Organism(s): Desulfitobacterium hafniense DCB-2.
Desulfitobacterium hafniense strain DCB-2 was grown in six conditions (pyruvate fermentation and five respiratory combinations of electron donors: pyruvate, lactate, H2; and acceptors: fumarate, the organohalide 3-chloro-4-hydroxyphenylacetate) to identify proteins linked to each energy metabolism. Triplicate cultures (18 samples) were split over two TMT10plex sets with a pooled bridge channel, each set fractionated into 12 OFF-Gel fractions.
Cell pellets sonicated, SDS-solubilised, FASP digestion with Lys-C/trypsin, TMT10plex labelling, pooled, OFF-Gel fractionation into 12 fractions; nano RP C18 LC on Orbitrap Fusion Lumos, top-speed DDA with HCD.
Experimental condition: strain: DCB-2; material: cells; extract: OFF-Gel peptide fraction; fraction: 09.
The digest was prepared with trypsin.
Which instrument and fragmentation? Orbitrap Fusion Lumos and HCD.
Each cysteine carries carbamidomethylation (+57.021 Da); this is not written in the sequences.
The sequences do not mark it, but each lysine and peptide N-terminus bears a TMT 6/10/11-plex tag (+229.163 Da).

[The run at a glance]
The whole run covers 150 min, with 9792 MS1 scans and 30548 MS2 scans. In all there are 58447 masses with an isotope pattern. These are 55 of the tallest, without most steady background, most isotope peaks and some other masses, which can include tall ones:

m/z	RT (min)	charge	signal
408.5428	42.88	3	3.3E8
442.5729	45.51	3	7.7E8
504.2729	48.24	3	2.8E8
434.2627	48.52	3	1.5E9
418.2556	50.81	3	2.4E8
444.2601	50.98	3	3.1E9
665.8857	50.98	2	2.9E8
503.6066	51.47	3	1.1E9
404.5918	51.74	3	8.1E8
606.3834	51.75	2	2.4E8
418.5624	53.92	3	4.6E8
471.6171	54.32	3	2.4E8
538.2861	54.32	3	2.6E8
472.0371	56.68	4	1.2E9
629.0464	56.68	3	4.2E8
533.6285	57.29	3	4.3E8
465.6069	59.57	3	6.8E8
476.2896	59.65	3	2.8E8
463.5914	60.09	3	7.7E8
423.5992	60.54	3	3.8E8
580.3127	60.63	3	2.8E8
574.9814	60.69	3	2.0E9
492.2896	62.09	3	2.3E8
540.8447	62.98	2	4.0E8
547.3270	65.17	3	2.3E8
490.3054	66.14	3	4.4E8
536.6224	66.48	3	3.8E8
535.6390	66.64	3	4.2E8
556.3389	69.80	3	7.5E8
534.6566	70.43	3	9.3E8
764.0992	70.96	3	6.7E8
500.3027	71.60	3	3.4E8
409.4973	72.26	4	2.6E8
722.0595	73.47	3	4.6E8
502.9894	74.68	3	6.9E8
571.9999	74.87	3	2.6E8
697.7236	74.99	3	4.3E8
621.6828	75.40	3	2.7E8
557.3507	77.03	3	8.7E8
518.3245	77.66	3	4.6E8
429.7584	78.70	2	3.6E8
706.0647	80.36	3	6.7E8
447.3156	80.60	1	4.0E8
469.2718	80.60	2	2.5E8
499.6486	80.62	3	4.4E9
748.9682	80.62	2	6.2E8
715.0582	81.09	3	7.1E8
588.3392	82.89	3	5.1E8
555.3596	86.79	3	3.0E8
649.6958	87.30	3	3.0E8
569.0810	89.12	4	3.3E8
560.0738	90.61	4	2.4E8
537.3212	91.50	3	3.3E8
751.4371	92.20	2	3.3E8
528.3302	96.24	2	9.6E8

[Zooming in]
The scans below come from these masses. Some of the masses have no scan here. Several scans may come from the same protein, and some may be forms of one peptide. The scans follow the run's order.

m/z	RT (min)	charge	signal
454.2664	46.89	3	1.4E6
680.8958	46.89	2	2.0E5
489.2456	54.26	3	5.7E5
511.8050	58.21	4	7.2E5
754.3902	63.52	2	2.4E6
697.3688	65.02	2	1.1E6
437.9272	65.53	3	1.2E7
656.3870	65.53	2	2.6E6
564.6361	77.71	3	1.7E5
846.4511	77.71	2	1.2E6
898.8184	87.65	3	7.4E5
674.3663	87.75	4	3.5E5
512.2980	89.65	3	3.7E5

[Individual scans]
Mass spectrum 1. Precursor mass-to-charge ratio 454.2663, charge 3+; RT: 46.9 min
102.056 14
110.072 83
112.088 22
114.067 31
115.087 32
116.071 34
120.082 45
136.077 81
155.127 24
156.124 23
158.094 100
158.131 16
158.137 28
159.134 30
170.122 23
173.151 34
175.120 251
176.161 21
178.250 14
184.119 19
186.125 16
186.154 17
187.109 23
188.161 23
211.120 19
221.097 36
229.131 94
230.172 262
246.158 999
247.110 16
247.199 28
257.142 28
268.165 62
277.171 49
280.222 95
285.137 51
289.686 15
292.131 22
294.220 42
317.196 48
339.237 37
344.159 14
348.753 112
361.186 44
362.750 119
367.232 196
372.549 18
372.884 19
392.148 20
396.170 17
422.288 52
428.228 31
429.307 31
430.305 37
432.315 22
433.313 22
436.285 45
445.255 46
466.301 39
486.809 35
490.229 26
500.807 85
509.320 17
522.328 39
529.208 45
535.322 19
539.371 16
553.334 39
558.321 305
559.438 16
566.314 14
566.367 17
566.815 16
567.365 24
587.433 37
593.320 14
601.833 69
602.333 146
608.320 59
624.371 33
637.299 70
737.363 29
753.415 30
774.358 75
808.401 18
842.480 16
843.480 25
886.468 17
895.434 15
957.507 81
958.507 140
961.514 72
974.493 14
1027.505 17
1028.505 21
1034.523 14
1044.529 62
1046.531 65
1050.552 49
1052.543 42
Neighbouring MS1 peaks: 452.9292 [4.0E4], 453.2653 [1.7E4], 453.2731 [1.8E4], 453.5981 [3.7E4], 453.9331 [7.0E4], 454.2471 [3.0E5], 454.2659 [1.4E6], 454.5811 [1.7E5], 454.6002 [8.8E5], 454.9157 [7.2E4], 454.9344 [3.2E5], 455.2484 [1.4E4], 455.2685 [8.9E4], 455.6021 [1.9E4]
Matched peaks: 175.120 y1 | 246.158 y2 | 361.186 y3 | 490.229 y4 | 637.299 y5 | 774.358 y6 | 587.433 b1 | 294.220 b1²⁺ | 362.750 b2²⁺ | 436.285 b3²⁺ | 500.807 b4²⁺ | 558.321 b5²⁺ | 158.094 y1-NH3 | 229.131 y2-NH3 | 344.159 y3-NH3 | 559.438 a1 | 257.142 internal-HF-CO | 285.137 internal-HF | 392.148 internal-FED | 529.208 internal-HFED | 102.056 E immonium | 110.072 H immonium | 112.088 R-NH3 immonium | 120.082 F immonium | 230.172 cleaved tag
Best candidate: KHFEDAR, almost certain, 99%

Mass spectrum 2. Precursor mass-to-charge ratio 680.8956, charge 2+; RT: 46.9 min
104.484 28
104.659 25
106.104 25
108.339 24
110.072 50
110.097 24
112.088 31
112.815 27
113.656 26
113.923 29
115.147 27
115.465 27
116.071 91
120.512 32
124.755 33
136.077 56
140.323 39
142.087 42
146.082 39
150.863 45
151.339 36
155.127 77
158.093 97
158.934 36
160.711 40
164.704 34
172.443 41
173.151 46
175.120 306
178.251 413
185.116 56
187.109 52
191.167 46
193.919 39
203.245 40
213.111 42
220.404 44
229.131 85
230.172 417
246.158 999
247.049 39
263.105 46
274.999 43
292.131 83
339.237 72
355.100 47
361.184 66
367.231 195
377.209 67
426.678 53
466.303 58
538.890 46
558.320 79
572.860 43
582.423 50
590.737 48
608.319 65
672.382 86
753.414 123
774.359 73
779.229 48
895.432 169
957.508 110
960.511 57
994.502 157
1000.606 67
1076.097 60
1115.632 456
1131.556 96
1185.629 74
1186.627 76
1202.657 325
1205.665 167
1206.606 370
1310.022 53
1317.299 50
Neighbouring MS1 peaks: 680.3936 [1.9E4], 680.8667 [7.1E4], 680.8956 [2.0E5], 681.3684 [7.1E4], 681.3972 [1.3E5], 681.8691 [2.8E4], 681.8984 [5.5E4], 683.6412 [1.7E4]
Same neutral mass as scan 1, at another charge and at about the same time. The peaks in common include that scan's b5²⁺, y1, y2, y3 and y6.
Matched peaks: 175.120 y1 | 246.158 y2 | 361.184 y3 | 774.359 y6 | 1000.606 b4 | 1115.632 b5 | 558.320 b5²⁺ | 158.093 y1-NH3 | 229.131 y2-NH3 | 672.382 p-NH3²⁺ | 110.072 H immonium | 112.088 R-NH3 immonium | 230.172 cleaved tag
Best candidate: KHFEDAR, more likely than not, 70%; else other, less likely, 30%

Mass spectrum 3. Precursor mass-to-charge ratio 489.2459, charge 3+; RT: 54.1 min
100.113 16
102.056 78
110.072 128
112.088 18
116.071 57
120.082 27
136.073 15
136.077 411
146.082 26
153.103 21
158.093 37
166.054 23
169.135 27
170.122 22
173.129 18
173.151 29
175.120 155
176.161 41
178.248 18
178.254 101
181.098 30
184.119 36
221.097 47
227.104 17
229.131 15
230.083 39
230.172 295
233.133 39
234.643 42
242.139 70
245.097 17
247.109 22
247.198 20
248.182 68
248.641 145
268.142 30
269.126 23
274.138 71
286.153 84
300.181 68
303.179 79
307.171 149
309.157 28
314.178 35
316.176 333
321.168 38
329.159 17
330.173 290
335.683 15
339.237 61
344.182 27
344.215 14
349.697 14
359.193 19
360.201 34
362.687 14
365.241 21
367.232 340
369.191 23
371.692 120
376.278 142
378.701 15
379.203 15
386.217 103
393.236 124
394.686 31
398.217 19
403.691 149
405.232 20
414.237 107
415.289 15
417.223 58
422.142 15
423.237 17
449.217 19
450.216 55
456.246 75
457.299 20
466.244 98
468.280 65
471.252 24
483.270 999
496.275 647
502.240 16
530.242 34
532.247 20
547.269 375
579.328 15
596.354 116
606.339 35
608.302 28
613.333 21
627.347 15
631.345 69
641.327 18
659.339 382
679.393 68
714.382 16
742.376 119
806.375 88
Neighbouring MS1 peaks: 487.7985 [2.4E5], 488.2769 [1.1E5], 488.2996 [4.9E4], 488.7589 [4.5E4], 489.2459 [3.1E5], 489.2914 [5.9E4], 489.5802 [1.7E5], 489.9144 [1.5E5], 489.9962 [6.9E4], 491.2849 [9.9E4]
Matched peaks: 175.120 y1 | 303.179 y2 | 450.216 y3 | 547.269 y4 | 274.138 y4²⁺ | 367.232 b1 | 184.119 b1²⁺ | 496.275 b2 | 248.641 b2²⁺ | 659.339 b3 | 330.173 b3²⁺ | 806.375 b4 | 403.691 b4²⁺ | 158.093 y1-NH3 | 286.153 y2-NH3 | 386.217 y3-CH4SO | 483.270 y4-CH4SO | 530.242 y4-NH3 | 242.139 y4-CH4SO²⁺ | 596.354 y5-CH4SO | 641.327 b3-H2O | 321.168 b3-H2O²⁺ | 742.376 b4-CH4SO | 394.686 b4-H2O²⁺ | 339.237 a1 | 468.280 a2 | 631.345 a3 | 245.097 internal-PM[Oxidation] | 102.056 E immonium | 110.072 H immonium | 112.088 R-NH3 immonium | 136.077 Y immonium | 230.172 cleaved tag
Best candidate: HEYM[Oxidation]IPM[Oxidation]QR, almost certain, 99%

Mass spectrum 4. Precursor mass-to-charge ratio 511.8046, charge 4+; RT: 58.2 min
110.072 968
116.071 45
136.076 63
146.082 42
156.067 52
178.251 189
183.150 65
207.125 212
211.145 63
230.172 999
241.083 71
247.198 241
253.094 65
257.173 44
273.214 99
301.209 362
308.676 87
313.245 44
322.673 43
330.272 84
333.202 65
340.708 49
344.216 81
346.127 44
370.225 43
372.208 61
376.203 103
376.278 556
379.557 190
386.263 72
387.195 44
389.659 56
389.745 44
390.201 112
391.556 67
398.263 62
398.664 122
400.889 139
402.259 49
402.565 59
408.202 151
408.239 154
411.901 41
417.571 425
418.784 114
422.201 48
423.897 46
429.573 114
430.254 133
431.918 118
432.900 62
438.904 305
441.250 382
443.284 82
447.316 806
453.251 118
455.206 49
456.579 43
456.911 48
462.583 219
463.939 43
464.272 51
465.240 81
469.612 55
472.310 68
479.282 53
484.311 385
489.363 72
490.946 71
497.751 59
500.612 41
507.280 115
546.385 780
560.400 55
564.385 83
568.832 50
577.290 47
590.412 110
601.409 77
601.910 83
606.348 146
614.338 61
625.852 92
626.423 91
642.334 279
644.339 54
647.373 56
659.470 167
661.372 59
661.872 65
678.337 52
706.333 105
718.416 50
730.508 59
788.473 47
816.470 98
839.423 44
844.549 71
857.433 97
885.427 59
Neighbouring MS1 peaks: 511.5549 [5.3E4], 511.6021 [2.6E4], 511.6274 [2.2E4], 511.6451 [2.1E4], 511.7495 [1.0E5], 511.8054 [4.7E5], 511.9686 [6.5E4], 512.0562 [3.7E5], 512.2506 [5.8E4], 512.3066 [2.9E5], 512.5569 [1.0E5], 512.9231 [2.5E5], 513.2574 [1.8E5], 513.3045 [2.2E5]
Matched peaks: 376.278 y1 | 447.316 y2 | 546.385 y3 | 659.470 y4 | 730.508 y5 | 844.549 y6 | 601.409 y7²⁺ | 301.209 b1 | 430.254 b2 | 577.290 b3 | 706.333 b4 | 422.201 b5²⁺ | 400.889 b6³⁺ | 438.904 b7³⁺ | 462.583 b8³⁺ | 642.334 b4-CH4SO | 273.214 a1 | 402.259 a2 | 678.337 a4 | 110.072 H immonium | 230.172 cleaved tag | 601.910 y7²⁺ M+1
Best candidate: AEM[Oxidation]EHKNAIVAK, almost certain, 99%

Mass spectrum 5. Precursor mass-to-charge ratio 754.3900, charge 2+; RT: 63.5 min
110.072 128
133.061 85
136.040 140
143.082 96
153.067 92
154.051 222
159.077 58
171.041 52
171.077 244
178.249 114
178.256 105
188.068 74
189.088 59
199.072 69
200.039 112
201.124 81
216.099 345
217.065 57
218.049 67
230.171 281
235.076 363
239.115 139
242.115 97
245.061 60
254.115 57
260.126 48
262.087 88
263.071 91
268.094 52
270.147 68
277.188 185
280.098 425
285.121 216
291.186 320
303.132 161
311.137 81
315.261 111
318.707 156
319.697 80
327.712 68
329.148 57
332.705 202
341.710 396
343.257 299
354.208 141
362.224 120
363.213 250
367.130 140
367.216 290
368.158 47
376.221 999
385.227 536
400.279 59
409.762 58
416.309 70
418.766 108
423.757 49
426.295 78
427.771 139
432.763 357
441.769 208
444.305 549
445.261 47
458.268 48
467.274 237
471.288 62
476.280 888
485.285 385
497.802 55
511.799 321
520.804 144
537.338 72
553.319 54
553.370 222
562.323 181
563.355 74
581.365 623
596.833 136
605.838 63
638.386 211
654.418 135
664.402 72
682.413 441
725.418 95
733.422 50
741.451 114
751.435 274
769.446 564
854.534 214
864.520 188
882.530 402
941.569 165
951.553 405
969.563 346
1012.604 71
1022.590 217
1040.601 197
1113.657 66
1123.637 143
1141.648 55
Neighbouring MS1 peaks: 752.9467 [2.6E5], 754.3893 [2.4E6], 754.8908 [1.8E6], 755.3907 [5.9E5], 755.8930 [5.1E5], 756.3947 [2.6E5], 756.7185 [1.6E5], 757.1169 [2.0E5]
Matched peaks: 133.061 y1 | 280.098 y2 | 367.130 y3 | 343.257 b1 | 444.305 b2 | 581.365 b3 | 682.413 b4 | 769.446 b5 | 882.530 b6 | 441.769 b6²⁺ | 969.563 b7 | 485.285 b7²⁺ | 1040.601 b8 | 520.804 b8²⁺ | 1141.648 b9 | 216.099 y2-CH4SO | 262.087 y2-H2O | 263.071 y2-NH3 | 303.132 y3-CH4SO | 426.295 b2-H2O | 563.355 b3-H2O | 664.402 b4-H2O | 751.435 b5-H2O | 864.520 b6-H2O | 432.763 b6-H2O²⁺ | 951.553 b7-H2O | 476.280 b7-H2O²⁺ | 1022.590 b8-H2O | 511.799 b8-H2O²⁺ | 1123.637 b9-H2O | 562.323 b9-H2O²⁺ | 605.838 b10-H2O²⁺ | 315.261 a1 | 416.309 a2 | 553.370 a3 | 654.418 a4 | 741.451 a5 | 854.534 a6 | 941.569 a7 | 1012.604 a8 | 1113.657 a9 | 159.077 internal-SA | 171.077 internal-TS-H2O | 189.088 internal-TS | 201.124 internal-SL | 217.065 internal-SM[Oxidation]-H2O | 235.076 internal-SM[Oxidation] | 239.115 internal-TH | 242.115 internal-SAT-H2O | 260.126 internal-SAT | 110.072 H immonium | 230.171 cleaved tag
Best candidate: LTHTSLSATSM[Oxidation]N, almost certain, 99%

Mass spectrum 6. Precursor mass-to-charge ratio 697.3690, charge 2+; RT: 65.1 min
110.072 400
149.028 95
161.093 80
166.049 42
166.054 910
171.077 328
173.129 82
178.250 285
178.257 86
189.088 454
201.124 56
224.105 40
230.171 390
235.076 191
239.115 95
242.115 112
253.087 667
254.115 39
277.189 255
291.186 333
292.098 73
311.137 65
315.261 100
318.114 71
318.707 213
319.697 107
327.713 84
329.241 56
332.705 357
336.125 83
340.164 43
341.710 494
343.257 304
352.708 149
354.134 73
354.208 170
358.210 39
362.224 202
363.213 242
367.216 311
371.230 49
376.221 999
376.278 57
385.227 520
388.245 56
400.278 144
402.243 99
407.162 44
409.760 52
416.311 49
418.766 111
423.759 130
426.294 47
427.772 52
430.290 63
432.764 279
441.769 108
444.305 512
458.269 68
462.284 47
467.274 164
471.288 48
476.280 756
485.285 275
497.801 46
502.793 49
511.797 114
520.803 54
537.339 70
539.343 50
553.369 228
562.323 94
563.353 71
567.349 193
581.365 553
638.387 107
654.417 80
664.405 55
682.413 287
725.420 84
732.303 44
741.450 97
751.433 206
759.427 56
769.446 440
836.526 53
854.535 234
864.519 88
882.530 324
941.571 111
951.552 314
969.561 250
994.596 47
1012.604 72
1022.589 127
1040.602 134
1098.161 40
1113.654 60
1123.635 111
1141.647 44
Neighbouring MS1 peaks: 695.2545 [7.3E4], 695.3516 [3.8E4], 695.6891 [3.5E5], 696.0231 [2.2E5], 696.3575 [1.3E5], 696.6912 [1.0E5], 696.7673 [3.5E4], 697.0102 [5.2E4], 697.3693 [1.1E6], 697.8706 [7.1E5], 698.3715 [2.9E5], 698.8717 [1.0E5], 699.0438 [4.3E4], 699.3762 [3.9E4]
Compared with scan 5, the neutral mass is about 114.04 Da lighter. The peaks in common include scan 5's b5, b6, b6²⁺, b7, b7²⁺, b8, b8²⁺ and b9. Moved by the same mass: that scan's y2 to 166.054 (y1 here), y3 to 253.087 (y2 here).
Matched peaks: 166.054 y1 | 253.087 y2 | 354.134 y3 | 343.257 b1 | 444.305 b2 | 581.365 b3 | 682.413 b4 | 769.446 b5 | 385.227 b5²⁺ | 882.530 b6 | 441.769 b6²⁺ | 969.561 b7 | 485.285 b7²⁺ | 1040.602 b8 | 520.803 b8²⁺ | 1141.647 b9 | 189.088 y2-CH4SO | 235.076 y2-H2O | 336.125 y3-H2O | 407.162 y4-H2O | 426.294 b2-H2O | 563.353 b3-H2O | 664.405 b4-H2O | 751.433 b5-H2O | 376.221 b5-H2O²⁺ | 864.519 b6-H2O | 432.764 b6-H2O²⁺ | 951.552 b7-H2O | 476.280 b7-H2O²⁺ | 1022.589 b8-H2O | 511.797 b8-H2O²⁺ | 1123.635 b9-H2O | 562.323 b9-H2O²⁺ | 315.261 a1 | 416.311 a2 | 553.369 a3 | 654.417 a4 | 741.450 a5 | 854.535 a6 | 941.571 a7 | 1012.604 a8 | 1113.654 a9 | 173.129 internal-SL-CO | 201.124 internal-SL | 239.115 internal-TH | 340.164 internal-THT | 110.072 H immonium | 230.171 cleaved tag
Best candidate: LTHTSLSATSM[Oxidation], almost certain, 99%

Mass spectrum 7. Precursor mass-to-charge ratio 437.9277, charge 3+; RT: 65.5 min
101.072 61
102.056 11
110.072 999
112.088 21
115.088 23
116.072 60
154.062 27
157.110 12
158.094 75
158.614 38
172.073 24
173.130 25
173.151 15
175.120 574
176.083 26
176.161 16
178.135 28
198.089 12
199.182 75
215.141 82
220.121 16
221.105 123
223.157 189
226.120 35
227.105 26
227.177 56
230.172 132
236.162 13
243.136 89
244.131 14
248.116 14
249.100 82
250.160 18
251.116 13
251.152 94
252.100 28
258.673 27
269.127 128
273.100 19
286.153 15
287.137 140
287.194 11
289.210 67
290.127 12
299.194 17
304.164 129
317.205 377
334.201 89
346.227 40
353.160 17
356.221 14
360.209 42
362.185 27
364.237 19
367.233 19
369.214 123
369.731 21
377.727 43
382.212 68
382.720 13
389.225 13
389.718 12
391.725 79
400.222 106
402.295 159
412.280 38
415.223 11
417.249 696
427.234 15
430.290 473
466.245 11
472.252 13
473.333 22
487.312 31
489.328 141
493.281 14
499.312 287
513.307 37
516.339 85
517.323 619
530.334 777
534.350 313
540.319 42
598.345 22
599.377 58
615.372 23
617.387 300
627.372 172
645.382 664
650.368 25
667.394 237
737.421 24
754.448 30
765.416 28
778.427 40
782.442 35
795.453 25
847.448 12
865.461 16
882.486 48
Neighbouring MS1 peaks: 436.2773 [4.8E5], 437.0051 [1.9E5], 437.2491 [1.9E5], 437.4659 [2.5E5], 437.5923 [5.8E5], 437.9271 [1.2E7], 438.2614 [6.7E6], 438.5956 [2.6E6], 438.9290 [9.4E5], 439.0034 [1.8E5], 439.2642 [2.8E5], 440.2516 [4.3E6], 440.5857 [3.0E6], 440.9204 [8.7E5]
Matched peaks: 175.120 y1 | 304.164 y2 | 417.249 y3 | 530.334 y4 | 667.394 y5 | 334.201 y5²⁺ | 795.453 y6 | 882.486 y7 | 317.205 b1 | 430.290 b2 | 517.323 b3 | 645.382 b4 | 782.442 b5 | 391.725 b5²⁺ | 157.110 y1-H2O | 158.094 y1-NH3 | 286.153 y2-H2O | 287.137 y2-NH3 | 400.222 y3-NH3 | 513.307 y4-NH3 | 650.368 y5-NH3 | 778.427 y6-NH3 | 389.225 y6-H2O²⁺ | 389.718 y6-NH3²⁺ | 865.461 y7-NH3 | 412.280 b2-H2O | 499.312 b3-H2O | 627.372 b4-H2O | 765.416 b5-NH3 | 382.720 b5-H2O²⁺ | 289.210 a1 | 402.295 a2 | 489.328 a3 | 617.387 a4 | 754.448 a5 | 199.182 internal-IL-CO | 215.141 internal-LE-CO | 223.157 internal-HI-CO | 227.177 internal-IL | 243.136 internal-LE | 251.152 internal-HI | 353.160 internal-SQH | 356.221 internal-ILE | 364.237 internal-HIL | 466.245 internal-LSQH | 493.281 internal-HILE | 101.072 Q immonium | 102.056 E immonium | 110.072 H immonium | 112.088 R-NH3 immonium | 230.172 cleaved tag
Best candidate: SLSQHILER, almost certain, 99%

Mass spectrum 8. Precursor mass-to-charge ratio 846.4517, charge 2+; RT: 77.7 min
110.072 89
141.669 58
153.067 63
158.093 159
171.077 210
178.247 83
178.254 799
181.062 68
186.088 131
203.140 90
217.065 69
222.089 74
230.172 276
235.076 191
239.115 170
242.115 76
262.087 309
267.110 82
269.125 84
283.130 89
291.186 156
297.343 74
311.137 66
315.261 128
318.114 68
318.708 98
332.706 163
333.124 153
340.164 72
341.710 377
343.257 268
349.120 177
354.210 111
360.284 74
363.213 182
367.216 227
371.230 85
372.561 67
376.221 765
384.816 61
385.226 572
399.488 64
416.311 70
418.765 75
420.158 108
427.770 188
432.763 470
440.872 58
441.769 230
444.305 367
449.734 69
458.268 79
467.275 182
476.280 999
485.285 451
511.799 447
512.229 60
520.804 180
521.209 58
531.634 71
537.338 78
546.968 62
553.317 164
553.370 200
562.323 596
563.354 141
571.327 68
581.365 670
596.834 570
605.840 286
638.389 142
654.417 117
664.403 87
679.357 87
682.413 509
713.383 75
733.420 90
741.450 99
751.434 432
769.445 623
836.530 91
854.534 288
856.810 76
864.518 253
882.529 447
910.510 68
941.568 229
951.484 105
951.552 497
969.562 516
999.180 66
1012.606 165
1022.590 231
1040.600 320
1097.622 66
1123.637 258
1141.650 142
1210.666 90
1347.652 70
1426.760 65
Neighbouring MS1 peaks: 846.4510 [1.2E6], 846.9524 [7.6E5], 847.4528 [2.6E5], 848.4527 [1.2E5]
Against scan 5, the neutral mass is about 184.12 Da heavier. The peaks in common include that scan's b4, b5, b6, b7, b7²⁺, b8, b8²⁺ and b9.
Matched peaks: 203.140 y2 | 343.257 b1 | 444.305 b2 | 581.365 b3 | 682.413 b4 | 769.445 b5 | 882.529 b6 | 969.562 b7 | 485.285 b7²⁺ | 1040.600 b8 | 520.804 b8²⁺ | 1141.650 b9 | 571.327 b9²⁺ | 563.354 b3-H2O | 664.403 b4-H2O | 751.434 b5-H2O | 864.518 b6-H2O | 951.552 b7-H2O | 476.280 b7-H2O²⁺ | 1022.590 b8-H2O | 511.799 b8-H2O²⁺ | 1123.637 b9-H2O | 562.323 b9-H2O²⁺ | 1210.666 b10-H2O | 605.840 b10-H2O²⁺ | 679.357 b11-H2O²⁺ | 315.261 a1 | 416.311 a2 | 553.370 a3 | 654.417 a4 | 741.450 a5 | 854.534 a6 | 941.568 a7 | 1012.606 a8 | 158.093 internal-NA-CO | 186.088 internal-NA | 217.065 internal-SM[Oxidation]-H2O | 235.076 internal-SM[Oxidation] | 239.115 internal-TH | 262.087 internal-M[Oxidation]N | 333.124 internal-M[Oxidation]NA | 340.164 internal-THT | 349.120 internal-SM[Oxidation]N | 420.158 internal-SM[Oxidation]NA | 110.072 H immonium | 230.172 cleaved tag
Best candidate: LTHTSLSATSM[Oxidation]NAL, almost certain, 99%

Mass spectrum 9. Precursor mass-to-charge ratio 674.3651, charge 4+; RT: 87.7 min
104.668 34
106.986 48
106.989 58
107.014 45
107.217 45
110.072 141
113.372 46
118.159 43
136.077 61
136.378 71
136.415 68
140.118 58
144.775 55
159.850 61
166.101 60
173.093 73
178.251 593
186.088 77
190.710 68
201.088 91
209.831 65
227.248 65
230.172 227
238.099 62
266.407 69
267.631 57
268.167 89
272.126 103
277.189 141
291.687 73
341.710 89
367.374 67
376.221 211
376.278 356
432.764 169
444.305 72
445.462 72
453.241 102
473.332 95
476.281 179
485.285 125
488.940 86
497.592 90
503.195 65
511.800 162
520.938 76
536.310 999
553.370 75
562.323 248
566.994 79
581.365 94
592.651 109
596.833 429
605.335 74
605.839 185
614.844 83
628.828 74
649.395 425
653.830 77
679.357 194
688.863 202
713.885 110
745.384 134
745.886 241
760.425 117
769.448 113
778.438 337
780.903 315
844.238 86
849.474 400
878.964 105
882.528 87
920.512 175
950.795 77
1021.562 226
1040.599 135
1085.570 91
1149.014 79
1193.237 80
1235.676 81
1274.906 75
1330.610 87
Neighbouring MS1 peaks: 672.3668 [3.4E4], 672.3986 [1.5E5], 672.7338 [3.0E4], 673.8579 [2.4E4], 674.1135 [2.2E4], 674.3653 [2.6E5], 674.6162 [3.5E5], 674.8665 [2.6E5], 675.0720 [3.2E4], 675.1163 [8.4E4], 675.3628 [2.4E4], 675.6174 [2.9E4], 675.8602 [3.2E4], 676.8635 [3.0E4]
Against scan 8, this peptide measures about 1002.54 Da heavier. Shared peaks include that scan's b2, b3, b5, b6, b7²⁺ and b8.
Matched peaks: 376.278 y1 | 536.310 y2 | 649.395 y3 | 778.438 y4 | 849.474 y5 | 920.512 y6 | 1021.562 y7 | 444.305 b2 | 581.365 b3 | 341.710 b4²⁺ | 769.448 b5 | 882.528 b6 | 485.285 b7²⁺ | 1040.599 b8 | 614.844 b10²⁺ | 745.384 b12²⁺ | 780.903 b13²⁺ | 760.425 y4-H2O | 376.221 b5-H2O²⁺ | 432.764 b6-H2O²⁺ | 476.281 b7-H2O²⁺ | 511.800 b8-H2O²⁺ | 562.323 b9-H2O²⁺ | 605.839 b10-H2O²⁺ | 679.357 b11-H2O²⁺ | 878.964 b15-H2O²⁺ | 553.370 a3 | 173.093 internal-AT | 186.088 internal-NA | 201.088 internal-AE | 272.126 internal-AAE | 110.072 H immonium | 230.172 cleaved tag | 745.886 b12²⁺ M+1
Best candidate: LTHTSLSATSM[Oxidation]NALTAAELCK, almost certain, 99%

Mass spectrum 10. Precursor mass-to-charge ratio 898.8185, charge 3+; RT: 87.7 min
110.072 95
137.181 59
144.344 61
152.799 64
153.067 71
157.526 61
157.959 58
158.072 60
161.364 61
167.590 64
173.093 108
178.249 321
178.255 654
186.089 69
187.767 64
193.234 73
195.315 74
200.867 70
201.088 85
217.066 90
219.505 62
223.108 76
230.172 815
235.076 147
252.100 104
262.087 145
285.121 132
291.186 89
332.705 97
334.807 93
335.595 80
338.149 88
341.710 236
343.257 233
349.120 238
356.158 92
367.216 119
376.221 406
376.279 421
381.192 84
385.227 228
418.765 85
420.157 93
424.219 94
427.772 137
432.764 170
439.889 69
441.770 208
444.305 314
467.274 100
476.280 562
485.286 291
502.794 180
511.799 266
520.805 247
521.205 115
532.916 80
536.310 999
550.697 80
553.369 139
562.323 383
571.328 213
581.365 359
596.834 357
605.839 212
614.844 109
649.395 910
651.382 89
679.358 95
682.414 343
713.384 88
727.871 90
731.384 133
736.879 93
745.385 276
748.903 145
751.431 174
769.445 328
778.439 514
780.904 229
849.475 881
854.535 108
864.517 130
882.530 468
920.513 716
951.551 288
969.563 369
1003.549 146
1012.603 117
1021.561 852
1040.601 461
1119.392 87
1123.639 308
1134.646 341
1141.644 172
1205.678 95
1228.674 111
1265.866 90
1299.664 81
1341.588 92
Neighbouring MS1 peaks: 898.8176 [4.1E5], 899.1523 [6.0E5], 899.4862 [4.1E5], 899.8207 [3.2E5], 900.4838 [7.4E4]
Same neutral mass as scan 9, in a different charge state and at about the same time. Recurring here: scan 9's b13²⁺, y1, y2, y3, y4, y5, y6 and y7.
Matched peaks: 376.279 y1 | 536.310 y2 | 649.395 y3 | 778.439 y4 | 849.475 y5 | 920.513 y6 | 1021.561 y7 | 1134.646 y8 | 1205.678 y9 | 343.257 b1 | 444.305 b2 | 581.365 b3 | 291.186 b3²⁺ | 682.414 b4 | 341.710 b4²⁺ | 769.445 b5 | 385.227 b5²⁺ | 882.530 b6 | 441.770 b6²⁺ | 969.563 b7 | 485.286 b7²⁺ | 1040.601 b8 | 520.805 b8²⁺ | 1141.644 b9 | 571.328 b9²⁺ | 1228.674 b10 | 614.844 b10²⁺ | 745.385 b12²⁺ | 780.904 b13²⁺ | 1003.549 y7-H2O | 332.705 b4-H2O²⁺ | 751.431 b5-H2O | 376.221 b5-H2O²⁺ | 864.517 b6-H2O | 432.764 b6-H2O²⁺ | 951.551 b7-H2O | 476.280 b7-H2O²⁺ | 511.799 b8-H2O²⁺ | 1123.639 b9-H2O | 562.323 b9-H2O²⁺ | 605.839 b10-H2O²⁺ | 679.358 b11-H2O²⁺ | 736.879 b12-NH3²⁺ | 553.369 a3 | 854.535 a6 | 1012.603 a8 | 173.093 internal-AT | 186.089 internal-NA | 201.088 internal-AE | 217.066 internal-SM[Oxidation]-H2O | 235.076 internal-SM[Oxidation] | 262.087 internal-M[Oxidation]N | 349.120 internal-SM[Oxidation]N | 420.157 internal-SM[Oxidation]NA | 110.072 H immonium | 230.172 cleaved tag
Best candidate: LTHTSLSATSM[Oxidation]NALTAAELCK, almost certain, 99%

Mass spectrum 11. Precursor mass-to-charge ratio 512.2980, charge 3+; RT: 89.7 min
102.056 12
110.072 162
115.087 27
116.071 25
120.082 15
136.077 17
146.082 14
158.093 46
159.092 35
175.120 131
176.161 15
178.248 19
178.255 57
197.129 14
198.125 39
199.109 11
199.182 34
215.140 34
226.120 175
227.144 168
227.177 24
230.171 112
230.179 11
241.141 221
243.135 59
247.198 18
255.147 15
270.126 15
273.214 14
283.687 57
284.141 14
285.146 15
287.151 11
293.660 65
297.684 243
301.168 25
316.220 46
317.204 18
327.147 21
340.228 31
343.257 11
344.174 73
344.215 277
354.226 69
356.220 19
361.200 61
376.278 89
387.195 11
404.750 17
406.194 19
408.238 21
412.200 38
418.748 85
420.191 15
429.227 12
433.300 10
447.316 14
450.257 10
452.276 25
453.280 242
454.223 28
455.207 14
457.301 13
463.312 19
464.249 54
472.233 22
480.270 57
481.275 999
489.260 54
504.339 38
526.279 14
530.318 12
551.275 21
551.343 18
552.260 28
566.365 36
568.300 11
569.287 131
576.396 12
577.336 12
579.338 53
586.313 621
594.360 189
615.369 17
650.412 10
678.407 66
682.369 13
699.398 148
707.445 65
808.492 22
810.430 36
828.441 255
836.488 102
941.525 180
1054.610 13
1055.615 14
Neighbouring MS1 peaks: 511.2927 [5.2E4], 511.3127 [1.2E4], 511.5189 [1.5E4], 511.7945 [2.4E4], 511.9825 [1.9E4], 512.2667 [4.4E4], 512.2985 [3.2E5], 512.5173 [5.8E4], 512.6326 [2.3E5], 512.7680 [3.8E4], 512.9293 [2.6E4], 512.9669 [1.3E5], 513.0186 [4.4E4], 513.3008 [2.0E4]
Matched peaks: 175.120 y1 | 361.200 y2 | 489.260 y3 | 586.313 y4 | 293.660 y4²⁺ | 699.398 y5 | 828.441 y6 | 941.525 y7 | 1054.610 y8 | 344.215 b1 | 481.275 b2 | 241.141 b2²⁺ | 594.360 b3 | 297.684 b3²⁺ | 707.445 b4 | 354.226 b4²⁺ | 836.488 b5 | 418.748 b5²⁺ | 158.093 y1-NH3 | 344.174 y2-NH3 | 472.233 y3-NH3 | 568.300 y4-H2O | 569.287 y4-NH3 | 285.146 y4-NH3²⁺ | 682.369 y5-NH3 | 810.430 y6-H2O | 464.249 b2-NH3 | 577.336 b3-NH3 | 579.338 b8-NH3²⁺ | 316.220 a1 | 453.280 a2 | 566.365 a3 | 808.492 a5 | 198.125 internal-PQ-CO | 199.182 internal-LL-CO | 215.140 internal-LE-CO | 226.120 internal-PQ | 227.177 internal-LL | 243.135 internal-LE | 356.220 internal-LLE | 412.200 internal-PQW | 102.056 E immonium | 110.072 H immonium | 159.092 W immonium | 230.171 cleaved tag | 1055.615 y8 M+1
Best candidate: NHLLEIPQWR, almost certain, 99%

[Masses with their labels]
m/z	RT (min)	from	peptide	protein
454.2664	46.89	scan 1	KHFEDAR	Uncharacterized protein (B8FT05)
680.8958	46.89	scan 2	KHFEDAR (uncertain)	Uncharacterized protein (B8FT05), if the peptide is right
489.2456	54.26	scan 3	HEYM[Oxidation]IPM[Oxidation]QR	Uncharacterized protein (B8FT05)
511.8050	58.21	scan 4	AEM[Oxidation]EHKNAIVAK	a variant or close relative of tig1
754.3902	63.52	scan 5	LTHTSLSATSM[Oxidation]N	Uncharacterized protein (B8FV43)
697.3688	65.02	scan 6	LTHTSLSATSM[Oxidation]	Uncharacterized protein (B8FV43)
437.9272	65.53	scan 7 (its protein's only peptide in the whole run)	SLSQHILER	mutM (rests on one peptide)
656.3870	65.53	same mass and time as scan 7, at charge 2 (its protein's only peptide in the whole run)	SLSQHILER	mutM (rests on one peptide)
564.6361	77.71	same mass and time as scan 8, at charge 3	LTHTSLSATSM[Oxidation]NAL	Uncharacterized protein (B8FV43)
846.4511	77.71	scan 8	LTHTSLSATSM[Oxidation]NAL	Uncharacterized protein (B8FV43)
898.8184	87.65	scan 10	LTHTSLSATSM[Oxidation]NALTAAELCK	Uncharacterized protein (B8FV43)
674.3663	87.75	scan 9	LTHTSLSATSM[Oxidation]NALTAAELCK	Uncharacterized protein (B8FV43)
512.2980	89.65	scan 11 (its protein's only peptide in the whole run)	NHLLEIPQWR	DUF2812 domain-containing protein (B8FPR1) (rests on one peptide)

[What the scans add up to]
- Scans 1 and 3: 2 peptides of Uncharacterized protein (Dhaf_4011, B8FT05). These scans cover residues 161-169 and 251-257 of its 347 residues. Scan 2 may belong here too.
- Scans 5, 6, 8, 9 and 10: 4 peptides of Uncharacterized protein (Dhaf_0623, B8FV43). These scans cover residues 168-188 of its 339 residues.